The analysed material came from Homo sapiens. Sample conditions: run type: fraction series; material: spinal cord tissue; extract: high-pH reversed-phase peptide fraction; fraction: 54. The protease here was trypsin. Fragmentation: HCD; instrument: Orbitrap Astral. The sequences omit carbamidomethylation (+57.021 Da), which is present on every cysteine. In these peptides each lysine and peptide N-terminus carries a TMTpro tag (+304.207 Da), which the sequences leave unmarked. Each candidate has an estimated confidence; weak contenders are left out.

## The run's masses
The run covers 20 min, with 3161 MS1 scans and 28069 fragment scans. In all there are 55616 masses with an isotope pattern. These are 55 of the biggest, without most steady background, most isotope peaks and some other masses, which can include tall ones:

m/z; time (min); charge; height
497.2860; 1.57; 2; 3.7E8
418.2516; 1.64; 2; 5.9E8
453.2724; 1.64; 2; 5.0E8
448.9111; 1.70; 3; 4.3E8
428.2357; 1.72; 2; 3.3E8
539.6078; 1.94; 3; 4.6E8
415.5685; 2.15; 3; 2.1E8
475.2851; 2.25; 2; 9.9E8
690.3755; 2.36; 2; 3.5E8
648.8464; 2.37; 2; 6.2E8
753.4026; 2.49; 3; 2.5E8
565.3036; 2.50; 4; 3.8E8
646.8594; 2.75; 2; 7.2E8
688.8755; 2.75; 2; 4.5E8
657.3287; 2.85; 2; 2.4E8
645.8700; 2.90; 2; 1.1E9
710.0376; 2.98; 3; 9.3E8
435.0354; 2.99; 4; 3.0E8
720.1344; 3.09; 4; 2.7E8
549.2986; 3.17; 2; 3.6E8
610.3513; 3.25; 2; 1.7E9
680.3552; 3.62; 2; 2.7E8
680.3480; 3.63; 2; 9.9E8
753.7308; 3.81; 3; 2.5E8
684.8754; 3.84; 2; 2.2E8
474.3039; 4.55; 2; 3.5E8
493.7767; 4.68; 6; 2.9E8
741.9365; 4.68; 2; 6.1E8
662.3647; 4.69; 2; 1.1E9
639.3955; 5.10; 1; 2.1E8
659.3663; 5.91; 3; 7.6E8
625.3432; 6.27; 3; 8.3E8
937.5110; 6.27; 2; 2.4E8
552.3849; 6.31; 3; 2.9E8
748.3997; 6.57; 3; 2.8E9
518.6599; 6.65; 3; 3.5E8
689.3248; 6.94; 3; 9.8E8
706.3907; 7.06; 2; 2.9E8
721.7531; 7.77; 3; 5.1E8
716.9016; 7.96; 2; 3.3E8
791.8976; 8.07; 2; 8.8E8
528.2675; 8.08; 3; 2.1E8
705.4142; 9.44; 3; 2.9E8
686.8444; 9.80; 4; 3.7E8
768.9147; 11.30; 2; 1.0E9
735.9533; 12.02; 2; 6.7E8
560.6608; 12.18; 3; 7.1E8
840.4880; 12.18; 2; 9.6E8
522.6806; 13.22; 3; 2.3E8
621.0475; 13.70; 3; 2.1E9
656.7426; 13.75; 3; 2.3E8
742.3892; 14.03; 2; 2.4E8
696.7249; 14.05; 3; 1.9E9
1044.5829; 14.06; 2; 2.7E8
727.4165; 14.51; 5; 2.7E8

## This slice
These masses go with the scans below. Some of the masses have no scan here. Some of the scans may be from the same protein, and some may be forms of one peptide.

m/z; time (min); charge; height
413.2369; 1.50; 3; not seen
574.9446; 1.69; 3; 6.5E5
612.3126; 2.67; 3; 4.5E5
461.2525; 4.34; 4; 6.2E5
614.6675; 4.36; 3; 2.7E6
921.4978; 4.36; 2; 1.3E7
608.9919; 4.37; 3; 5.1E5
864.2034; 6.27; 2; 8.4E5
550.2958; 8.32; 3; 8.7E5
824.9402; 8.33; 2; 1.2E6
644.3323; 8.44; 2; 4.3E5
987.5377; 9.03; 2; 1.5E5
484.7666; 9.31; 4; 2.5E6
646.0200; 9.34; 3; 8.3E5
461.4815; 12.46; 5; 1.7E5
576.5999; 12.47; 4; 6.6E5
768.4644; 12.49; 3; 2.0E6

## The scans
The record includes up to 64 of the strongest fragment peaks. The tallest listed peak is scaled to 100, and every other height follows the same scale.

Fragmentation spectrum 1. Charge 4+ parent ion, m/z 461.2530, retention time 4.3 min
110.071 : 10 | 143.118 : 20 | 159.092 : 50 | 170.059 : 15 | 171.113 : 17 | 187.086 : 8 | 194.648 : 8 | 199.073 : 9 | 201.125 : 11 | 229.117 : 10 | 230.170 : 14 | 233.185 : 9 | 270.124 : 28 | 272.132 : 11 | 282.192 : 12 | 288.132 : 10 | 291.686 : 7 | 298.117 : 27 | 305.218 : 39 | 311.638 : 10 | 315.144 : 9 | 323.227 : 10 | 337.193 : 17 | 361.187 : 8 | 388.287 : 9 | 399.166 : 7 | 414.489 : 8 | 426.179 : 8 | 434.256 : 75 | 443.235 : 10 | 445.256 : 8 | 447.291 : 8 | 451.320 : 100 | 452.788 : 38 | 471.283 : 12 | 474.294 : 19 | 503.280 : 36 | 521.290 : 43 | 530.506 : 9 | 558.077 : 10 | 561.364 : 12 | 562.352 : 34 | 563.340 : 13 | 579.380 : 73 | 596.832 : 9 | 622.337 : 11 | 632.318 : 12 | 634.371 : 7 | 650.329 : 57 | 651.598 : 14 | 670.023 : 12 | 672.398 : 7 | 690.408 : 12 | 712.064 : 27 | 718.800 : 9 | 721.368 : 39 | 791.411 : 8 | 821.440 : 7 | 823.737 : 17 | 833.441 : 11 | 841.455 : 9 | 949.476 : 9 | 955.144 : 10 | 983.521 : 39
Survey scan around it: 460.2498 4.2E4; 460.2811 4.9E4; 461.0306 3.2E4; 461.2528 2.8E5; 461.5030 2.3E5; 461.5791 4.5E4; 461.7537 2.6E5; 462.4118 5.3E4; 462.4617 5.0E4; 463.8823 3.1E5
Fragment ions:
451.320  y1 +K
579.380  y2 +Q
596.832  y7++
434.256  b1 +E
521.290  b2 +S
650.329  b3 +E
721.368  b4 +A
949.476  b6 +VE
561.364  y2-H2O
562.352  y2-NH3
690.408  y3-NH3
503.280  b2-H2O
632.318  b3-H2O
622.337  a3
143.118  AV-CO internal
171.113  AV internal
201.125  VE-CO internal
229.117  VE internal
315.144  WQ internal
159.092  Imm-W
Candidate: ESEAVEWQQK (confidence 0.99)
Source protein: Moesin (MSN, P26038)

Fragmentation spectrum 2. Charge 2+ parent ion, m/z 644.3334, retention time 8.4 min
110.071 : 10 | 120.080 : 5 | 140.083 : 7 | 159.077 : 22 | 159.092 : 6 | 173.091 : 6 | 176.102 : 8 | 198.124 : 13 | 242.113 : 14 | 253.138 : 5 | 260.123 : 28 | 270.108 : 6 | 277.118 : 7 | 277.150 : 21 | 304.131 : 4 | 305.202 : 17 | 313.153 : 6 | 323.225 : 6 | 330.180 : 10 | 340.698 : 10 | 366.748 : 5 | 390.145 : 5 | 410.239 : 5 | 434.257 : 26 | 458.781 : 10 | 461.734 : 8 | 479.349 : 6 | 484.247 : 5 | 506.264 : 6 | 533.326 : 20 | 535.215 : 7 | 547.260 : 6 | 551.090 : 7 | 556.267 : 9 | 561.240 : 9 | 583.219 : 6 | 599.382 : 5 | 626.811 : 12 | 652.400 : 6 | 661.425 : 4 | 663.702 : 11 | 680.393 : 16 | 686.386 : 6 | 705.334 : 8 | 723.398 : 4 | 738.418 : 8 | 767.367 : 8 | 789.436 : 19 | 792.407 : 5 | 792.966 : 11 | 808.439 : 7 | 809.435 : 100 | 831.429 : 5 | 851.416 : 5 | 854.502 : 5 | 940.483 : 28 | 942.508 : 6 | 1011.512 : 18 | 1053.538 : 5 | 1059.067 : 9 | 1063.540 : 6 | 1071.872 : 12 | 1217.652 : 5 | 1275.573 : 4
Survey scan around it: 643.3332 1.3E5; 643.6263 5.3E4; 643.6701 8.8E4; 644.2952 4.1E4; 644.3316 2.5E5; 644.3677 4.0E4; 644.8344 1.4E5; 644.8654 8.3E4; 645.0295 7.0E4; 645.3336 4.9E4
Fragment ions:
176.102  y1 +R[Deamidated]
277.150  y2 +T
434.257  b1 +E
533.326  b2 +V
680.393  b3 +F
809.435  b4 +E
940.483  b5 +M
1011.512  b6 +A
159.077  y1-NH3
260.123  y2-NH3
330.180  y3-H2O
652.400  a3
173.091  AT internal
277.118  FE internal
304.131  MAT internal
120.080  Imm-F
Candidate: EVFEMATR[Deamidated] (confidence 0.90)
Source protein: Rho-related GTP-binding protein RhoC (RHOC, P08134) (or a close relative)

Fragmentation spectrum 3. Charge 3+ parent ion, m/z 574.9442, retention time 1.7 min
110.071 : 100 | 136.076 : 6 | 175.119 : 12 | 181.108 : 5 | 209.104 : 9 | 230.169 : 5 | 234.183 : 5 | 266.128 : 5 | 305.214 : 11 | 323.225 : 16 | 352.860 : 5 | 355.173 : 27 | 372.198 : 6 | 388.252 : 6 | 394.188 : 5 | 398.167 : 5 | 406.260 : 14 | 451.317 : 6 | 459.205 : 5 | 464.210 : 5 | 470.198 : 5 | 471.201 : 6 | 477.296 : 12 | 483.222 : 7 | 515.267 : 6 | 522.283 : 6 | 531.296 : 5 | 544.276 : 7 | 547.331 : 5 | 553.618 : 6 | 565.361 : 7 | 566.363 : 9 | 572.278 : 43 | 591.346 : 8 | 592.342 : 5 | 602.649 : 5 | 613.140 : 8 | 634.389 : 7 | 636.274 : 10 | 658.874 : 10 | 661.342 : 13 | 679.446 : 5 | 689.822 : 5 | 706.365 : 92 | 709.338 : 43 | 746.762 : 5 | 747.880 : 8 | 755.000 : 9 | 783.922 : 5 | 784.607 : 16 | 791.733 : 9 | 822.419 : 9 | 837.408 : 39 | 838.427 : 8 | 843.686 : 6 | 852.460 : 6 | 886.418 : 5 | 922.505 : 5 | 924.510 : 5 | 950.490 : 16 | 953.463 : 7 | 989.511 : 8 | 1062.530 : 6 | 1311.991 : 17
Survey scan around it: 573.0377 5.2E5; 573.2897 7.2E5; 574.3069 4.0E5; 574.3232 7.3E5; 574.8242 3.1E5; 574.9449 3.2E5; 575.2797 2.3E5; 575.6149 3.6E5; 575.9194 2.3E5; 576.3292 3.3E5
Fragment ions:
175.119  y1 +R
636.274  y5
886.418  y7 +IH
406.260  b1 +T
477.296  b2 +A
591.346  b3 +N
706.365  b4 +D
837.408  b5 +M
950.490  b6 +I
544.276  b7++ +H
372.198  y3-CH4SO
572.278  y5-CH4SO
709.338  y6-CH4SO
822.419  y7-CH4SO
953.463  y8-CH4SO
181.108  HA-CO internal
209.104  HA internal
110.071  Imm-H
305.214  cleaved tag
Candidate: TANDMIHAENM[Oxidation]R (confidence 0.99)
Source protein: Moesin (MSN, P26038)

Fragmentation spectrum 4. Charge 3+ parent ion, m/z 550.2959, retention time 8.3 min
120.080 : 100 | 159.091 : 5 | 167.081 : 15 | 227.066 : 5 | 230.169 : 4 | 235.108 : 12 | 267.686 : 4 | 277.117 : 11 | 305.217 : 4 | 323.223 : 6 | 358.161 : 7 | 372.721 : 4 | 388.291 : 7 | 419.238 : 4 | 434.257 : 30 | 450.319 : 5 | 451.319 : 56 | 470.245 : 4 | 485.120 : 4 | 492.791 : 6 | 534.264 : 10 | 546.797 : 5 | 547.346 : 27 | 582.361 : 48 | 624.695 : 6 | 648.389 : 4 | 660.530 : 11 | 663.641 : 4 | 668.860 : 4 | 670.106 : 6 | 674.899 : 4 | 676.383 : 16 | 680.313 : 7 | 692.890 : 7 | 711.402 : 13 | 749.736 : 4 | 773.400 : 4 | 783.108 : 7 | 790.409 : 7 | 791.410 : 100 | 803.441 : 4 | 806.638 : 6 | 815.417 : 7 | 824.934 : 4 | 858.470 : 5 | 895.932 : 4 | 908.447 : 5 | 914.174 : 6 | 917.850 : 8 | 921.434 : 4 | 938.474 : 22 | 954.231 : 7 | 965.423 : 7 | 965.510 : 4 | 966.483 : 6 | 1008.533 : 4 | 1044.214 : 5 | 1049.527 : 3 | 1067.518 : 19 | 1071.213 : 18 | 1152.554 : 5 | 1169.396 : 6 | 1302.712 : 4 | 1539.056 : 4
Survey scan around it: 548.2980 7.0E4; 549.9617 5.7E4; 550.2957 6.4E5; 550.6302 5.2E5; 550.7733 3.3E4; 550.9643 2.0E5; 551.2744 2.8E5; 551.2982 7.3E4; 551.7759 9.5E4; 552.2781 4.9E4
Fragment ions:
451.319  y1 +K
582.361  y2 +M
711.402  y3 +E
858.470  y4 +F
434.257  b1 +E
547.346  b2 +L
676.383  b3 +E
791.410  b4 +D
938.474  b5 +F
1067.518  b6 +E
773.400  b4-H2O
648.389  a3
277.117  FE internal
358.161  LED internal
120.080  Imm-F
Candidate: ELEDFEMK (confidence 0.99)
Source protein: ATP-binding cassette sub-family F member 2 (ABCF2, Q9UG63)

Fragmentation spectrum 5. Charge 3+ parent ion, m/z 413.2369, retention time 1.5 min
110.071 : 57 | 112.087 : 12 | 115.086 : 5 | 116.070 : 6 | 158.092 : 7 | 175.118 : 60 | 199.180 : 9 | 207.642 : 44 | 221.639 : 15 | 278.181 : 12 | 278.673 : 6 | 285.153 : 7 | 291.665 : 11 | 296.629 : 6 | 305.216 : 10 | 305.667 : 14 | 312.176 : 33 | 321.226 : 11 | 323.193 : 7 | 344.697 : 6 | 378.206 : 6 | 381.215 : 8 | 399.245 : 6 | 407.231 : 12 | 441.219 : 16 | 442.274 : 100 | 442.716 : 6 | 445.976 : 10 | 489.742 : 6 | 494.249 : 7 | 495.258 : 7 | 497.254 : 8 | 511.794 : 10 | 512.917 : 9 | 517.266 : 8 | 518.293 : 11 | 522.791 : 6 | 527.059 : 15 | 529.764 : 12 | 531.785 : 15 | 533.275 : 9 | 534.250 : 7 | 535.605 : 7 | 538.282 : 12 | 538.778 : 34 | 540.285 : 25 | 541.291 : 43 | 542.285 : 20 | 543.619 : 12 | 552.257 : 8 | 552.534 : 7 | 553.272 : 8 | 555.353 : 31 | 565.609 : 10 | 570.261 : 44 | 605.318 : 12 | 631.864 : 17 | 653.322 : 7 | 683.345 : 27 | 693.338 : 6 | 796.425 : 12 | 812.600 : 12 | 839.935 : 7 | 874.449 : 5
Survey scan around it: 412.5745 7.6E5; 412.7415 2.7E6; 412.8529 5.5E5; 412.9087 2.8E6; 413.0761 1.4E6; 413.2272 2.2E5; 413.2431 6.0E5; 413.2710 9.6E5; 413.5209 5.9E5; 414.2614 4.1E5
Fragment ions:
175.118  y1 +R
312.176  y2 +H
441.219  y3 +E
570.261  y4 +E
683.345  y5 +I
796.425  y6 +L
442.274  b1 +H
221.639  b1++
555.353  b2 +L
278.181  b2++
399.245  b4++ +IE
158.092  y1-NH3
407.231  p-H2O+++
110.071  Imm-H
112.087  Imm-R-NH3
Candidate: HLIEEHR (confidence 0.99)
Source protein: RNA-binding protein RO60 (RO60, P10155)

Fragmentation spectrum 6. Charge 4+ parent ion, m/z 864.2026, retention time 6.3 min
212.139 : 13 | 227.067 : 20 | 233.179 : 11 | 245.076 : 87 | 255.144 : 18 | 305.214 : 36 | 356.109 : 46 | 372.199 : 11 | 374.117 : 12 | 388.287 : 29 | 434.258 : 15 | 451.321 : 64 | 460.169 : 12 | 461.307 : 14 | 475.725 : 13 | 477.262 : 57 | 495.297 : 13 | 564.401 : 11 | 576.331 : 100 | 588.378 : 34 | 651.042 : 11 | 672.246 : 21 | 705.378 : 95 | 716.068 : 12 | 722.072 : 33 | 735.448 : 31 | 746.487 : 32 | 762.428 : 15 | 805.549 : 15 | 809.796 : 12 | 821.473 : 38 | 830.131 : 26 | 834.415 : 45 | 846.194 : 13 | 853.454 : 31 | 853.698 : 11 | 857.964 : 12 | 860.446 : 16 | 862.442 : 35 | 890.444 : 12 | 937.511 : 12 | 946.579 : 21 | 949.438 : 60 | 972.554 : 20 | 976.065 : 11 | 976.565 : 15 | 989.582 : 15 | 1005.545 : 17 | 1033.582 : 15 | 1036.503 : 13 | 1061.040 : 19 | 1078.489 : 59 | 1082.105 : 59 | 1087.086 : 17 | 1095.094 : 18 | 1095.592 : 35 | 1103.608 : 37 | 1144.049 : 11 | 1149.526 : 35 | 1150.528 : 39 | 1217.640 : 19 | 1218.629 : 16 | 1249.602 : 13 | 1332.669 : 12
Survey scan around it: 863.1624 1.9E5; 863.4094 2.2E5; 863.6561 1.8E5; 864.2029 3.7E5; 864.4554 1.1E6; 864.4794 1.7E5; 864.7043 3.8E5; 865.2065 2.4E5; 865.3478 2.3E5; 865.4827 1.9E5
Fragment ions:
451.321  y1 +K
588.378  y2 +H
735.448  y3 +F
1103.608  y13++
477.262  b2 +GD
576.331  b3 +V
705.378  b4 +E
834.415  b5 +E
949.438  b6 +D
1078.489  b7 +E
1149.526  b8 +A
1095.094  y13-NH3++
356.109  EED-H2O internal
374.117  EED internal
305.214  cleaved tag
1095.592  y13-NH3++ iso1
1150.528  b8 iso1
Candidate: GDVEEDEAVPDSEQ[Deamidated]DIKPRFHK (confidence 0.90)
Source protein: Transportin-2 (TNPO2, O14787)

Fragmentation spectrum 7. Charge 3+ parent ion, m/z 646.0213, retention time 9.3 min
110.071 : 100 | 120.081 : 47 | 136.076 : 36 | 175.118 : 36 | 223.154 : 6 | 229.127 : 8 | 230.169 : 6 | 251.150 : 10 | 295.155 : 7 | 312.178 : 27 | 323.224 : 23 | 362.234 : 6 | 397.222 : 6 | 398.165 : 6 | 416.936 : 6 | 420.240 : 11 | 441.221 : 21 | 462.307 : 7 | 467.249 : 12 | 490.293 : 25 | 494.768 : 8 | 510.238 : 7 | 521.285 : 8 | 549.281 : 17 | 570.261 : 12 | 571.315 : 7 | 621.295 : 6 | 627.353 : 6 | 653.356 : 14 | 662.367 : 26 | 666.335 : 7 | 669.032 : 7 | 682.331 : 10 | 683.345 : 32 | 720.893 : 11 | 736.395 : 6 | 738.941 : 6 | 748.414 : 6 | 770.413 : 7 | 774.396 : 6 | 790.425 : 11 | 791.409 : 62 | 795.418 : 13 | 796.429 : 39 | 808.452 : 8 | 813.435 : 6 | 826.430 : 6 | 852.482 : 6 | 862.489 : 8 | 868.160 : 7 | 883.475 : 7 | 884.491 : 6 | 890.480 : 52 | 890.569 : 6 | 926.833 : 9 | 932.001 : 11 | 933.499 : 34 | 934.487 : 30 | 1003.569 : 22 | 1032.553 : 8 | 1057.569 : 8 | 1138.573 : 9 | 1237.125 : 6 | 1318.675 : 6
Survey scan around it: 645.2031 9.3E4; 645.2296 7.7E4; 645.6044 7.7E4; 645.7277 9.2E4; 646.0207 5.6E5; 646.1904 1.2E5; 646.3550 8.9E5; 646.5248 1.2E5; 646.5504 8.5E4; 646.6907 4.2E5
Against scan 5, the neutral mass is about 698.35 Da heavier. The peaks in common include that scan's y1, y2, y3, y4, y5 and y6. Shifted by that mass, divided by the ion's charge: that scan's b2++ to 627.353 (b8++ here), b4++ to 748.414 (b10++ here).
Fragment ions:
175.118  y1 +R
312.178  y2 +H
441.221  y3 +E
570.261  y4 +E
683.345  y5 +I
796.429  y6 +L
933.499  y7 +H
467.249  y7++
420.240  b1 +D
549.281  b2 +E
662.367  b3 +L
791.409  b4 +E
890.480  b5 +V
1003.569  b6 +I
627.353  b8++ +HL
748.414  b10++ +IE
295.155  y2-NH3
521.285  a2
223.154  IH-CO internal
251.150  IH internal
110.071  Imm-H
Candidate: DELEVIHLIEEHR (confidence 0.99)
Source protein: RNA-binding protein RO60 (RO60, P10155)

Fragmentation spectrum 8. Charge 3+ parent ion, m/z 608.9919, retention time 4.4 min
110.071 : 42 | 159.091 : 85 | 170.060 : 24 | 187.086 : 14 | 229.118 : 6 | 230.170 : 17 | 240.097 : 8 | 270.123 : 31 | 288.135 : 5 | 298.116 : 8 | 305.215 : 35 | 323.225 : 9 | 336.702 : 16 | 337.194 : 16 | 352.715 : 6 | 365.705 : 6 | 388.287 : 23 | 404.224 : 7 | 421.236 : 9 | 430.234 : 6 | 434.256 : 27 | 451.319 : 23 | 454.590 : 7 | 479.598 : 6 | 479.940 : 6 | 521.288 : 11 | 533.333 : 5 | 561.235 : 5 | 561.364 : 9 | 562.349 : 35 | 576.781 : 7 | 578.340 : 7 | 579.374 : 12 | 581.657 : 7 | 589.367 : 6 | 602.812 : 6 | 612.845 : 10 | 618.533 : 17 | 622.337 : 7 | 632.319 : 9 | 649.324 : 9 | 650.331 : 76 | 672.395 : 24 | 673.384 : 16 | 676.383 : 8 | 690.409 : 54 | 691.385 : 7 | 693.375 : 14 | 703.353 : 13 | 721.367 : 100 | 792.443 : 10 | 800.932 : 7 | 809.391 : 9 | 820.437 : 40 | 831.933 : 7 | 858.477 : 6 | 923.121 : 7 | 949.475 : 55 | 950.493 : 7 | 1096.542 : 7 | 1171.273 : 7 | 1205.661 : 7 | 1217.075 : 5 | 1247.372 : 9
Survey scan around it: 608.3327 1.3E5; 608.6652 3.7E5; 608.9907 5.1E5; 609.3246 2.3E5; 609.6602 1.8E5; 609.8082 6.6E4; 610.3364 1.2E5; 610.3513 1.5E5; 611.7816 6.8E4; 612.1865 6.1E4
Relative to scan 1, the neutral mass is about 17.03 Da lighter. Shared peaks include that scan's b1, b2, b3, b4, b6, y1 and y2.
Fragment ions:
451.319  y1 +K
579.374  y2 +Q
690.409  y3 +Q[Ammonia-loss]
434.256  b1 +E
521.288  b2 +S
650.331  b3 +E
721.367  b4 +A
820.437  b5 +V
949.475  b6 +E
561.364  y2-H2O
562.349  y2-NH3
672.395  y3-H2O
673.384  y3-NH3
337.194  y3-NH3++
858.477  y4-H2O
430.234  y4-NH3++
632.319  b3-H2O
703.353  b4-H2O
622.337  a3
693.375  a4
792.443  a5
229.118  VE internal
240.097  Q[Ammonia-loss]Q internal
270.123  WQ[Ammonia-loss]-CO internal
298.116  WQ[Ammonia-loss] internal
159.091  Imm-W
305.215  cleaved tag
Candidate: ESEAVEWQ[Ammonia-loss]QK (confidence 0.75)
Source protein: Moesin (MSN, P26038), if the peptide is right

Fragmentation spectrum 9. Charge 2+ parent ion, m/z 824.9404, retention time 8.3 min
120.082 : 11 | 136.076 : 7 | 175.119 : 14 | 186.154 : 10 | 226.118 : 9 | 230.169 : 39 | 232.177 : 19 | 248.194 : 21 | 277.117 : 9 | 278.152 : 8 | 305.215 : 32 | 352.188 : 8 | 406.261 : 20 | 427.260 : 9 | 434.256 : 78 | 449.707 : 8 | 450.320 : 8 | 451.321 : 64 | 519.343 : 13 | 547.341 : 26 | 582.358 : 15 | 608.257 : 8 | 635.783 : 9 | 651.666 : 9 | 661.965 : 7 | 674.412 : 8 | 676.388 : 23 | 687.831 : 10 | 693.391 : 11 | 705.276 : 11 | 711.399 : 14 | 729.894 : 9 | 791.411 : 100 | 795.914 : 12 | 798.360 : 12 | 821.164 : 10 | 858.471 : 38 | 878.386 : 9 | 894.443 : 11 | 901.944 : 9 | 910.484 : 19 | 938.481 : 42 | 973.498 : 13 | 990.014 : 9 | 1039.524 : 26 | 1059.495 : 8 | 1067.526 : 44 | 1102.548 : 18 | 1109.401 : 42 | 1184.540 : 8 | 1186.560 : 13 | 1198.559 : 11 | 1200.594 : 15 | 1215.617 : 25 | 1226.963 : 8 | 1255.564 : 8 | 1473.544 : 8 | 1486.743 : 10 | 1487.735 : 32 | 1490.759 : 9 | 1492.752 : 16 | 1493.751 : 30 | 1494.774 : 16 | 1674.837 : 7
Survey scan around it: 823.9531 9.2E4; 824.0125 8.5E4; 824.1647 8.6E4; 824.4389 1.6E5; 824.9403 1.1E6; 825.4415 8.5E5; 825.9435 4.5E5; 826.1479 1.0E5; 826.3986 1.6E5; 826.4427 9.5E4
Same neutral mass as scan 4, at another charge and at about the same time. Recurring here: scan 4's b3, b4, b5, b6, y1, y2, y3 and y4.
Fragment ions:
451.321  y1 +K
582.358  y2 +M
711.399  y3 +E
858.471  y4 +F
973.498  y5 +D
1102.548  y6 +E
1215.617  y7 +L
434.256  b1 +E
547.341  b2 +L
676.388  b3 +E
791.411  b4 +D
938.481  b5 +F
1067.526  b6 +E
1198.559  b7 +M
693.391  y3-H2O
406.261  a1
519.343  a2
910.484  a5
1039.524  a6
277.117  FE internal
120.082  Imm-F
305.215  cleaved tag
Candidate: ELEDFEMK (confidence 0.99)
Source protein: ATP-binding cassette sub-family F member 2 (ABCF2, Q9UG63)

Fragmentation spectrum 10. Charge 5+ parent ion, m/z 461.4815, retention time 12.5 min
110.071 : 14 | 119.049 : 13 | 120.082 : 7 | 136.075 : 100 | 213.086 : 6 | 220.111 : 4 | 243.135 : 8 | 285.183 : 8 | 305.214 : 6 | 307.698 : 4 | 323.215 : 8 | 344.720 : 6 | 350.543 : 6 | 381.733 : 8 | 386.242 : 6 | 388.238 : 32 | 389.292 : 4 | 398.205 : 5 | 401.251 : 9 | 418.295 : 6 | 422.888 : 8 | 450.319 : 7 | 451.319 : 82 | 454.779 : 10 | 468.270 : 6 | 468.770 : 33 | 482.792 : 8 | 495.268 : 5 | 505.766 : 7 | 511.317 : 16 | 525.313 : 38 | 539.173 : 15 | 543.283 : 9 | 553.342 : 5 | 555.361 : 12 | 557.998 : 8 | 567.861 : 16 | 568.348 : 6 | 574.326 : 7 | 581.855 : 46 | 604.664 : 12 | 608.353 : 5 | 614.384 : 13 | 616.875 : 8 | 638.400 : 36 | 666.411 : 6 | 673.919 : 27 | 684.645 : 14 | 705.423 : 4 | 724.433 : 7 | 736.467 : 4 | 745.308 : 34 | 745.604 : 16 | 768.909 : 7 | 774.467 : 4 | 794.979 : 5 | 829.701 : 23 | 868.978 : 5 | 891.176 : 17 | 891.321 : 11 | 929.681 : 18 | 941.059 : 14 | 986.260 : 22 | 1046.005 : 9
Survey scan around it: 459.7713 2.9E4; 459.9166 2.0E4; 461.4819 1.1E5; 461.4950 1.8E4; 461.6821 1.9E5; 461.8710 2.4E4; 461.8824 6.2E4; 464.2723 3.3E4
Fragment ions:
451.319  y1 +K
614.384  y2 +Y
307.698  y2++
418.295  b1 +I
555.361  b2 +H
468.770  b5++ +PFH
525.313  b6++ +I
350.543  b6+++
581.855  b7++ +L
388.238  b7+++
638.400  b8++ +I
673.919  b9++ +A
794.979  b11++ +LE
243.135  LE internal
495.268  PFHI internal
608.353  PFHIL internal
110.071  Imm-H
120.082  Imm-F
136.075  Imm-Y
305.214  cleaved tag
Candidate: IHPFHILIALETYK (confidence 0.99)
Source protein: RNA-binding protein RO60 (RO60, P10155)

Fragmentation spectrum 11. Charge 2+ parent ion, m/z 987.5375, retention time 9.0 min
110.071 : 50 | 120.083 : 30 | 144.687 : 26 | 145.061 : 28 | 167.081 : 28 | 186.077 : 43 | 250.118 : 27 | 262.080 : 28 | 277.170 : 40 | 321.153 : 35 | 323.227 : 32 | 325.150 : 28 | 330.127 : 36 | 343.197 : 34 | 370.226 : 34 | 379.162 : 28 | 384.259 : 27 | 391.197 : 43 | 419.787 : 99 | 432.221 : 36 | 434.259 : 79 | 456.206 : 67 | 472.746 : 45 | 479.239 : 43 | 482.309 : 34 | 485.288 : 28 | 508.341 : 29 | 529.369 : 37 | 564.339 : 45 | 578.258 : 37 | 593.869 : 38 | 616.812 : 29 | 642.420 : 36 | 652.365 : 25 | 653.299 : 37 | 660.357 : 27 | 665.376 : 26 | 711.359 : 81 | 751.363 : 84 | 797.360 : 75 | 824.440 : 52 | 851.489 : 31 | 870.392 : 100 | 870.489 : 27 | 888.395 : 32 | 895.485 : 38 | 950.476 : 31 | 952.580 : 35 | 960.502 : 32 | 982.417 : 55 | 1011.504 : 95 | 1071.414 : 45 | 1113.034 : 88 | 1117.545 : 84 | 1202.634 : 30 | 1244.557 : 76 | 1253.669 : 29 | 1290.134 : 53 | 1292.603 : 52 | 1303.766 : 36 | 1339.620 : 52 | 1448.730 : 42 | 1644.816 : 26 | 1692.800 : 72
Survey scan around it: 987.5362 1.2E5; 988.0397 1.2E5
Fragment ions:
508.341  y2 +GK
851.489  y5 +EVD
434.259  b1 +E
711.359  b3 +NY
824.440  b4 +I
895.485  b5 +A
1448.730  b10-H2O
Candidate: ENYIADIEVDGK (confidence 0.55)
Source protein: Rho-related GTP-binding protein RhoC (RHOC, P08134), if the peptide is right

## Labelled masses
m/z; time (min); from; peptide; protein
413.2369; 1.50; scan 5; HLIEEHR; RO60
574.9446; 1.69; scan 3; TANDMIHAENM[Oxidation]R; MSN
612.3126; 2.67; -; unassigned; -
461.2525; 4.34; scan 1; ESEAVEWQQK; MSN
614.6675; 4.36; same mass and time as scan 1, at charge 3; ESEAVEWQQK; MSN
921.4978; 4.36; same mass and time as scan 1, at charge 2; ESEAVEWQQK; MSN
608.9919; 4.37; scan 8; ESEAVEWQ[Ammonia-loss]QK (uncertain); MSN, if the peptide is right
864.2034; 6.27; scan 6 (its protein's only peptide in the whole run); GDVEEDEAVPDSEQ[Deamidated]DIKPRFHK; TNPO2 (rests on one peptide)
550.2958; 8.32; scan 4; ELEDFEMK; ABCF2
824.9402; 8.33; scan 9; ELEDFEMK; ABCF2
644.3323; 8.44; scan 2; EVFEMATR[Deamidated]; RHOC (or a close relative)
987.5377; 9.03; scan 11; ENYIADIEVDGK (uncertain); RHOC, if the peptide is right
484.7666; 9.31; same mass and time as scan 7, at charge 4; DELEVIHLIEEHR; RO60
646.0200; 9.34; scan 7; DELEVIHLIEEHR; RO60
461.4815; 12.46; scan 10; IHPFHILIALETYK; RO60
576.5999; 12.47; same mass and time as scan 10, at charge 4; IHPFHILIALETYK; RO60
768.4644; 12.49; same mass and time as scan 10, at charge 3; IHPFHILIALETYK; RO60

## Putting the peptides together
- Scans 1 and 3: 2 peptides of Moesin (MSN, P26038). These scans cover residues 439-448 and 539-550 of its 577 residues. Scan 8 may belong here too.
- Scans 5, 7 and 10: 3 peptides of RNA-binding protein RO60 (RO60, P10155). These scans cover residues 240-252 and 319-332 of its 538 residues.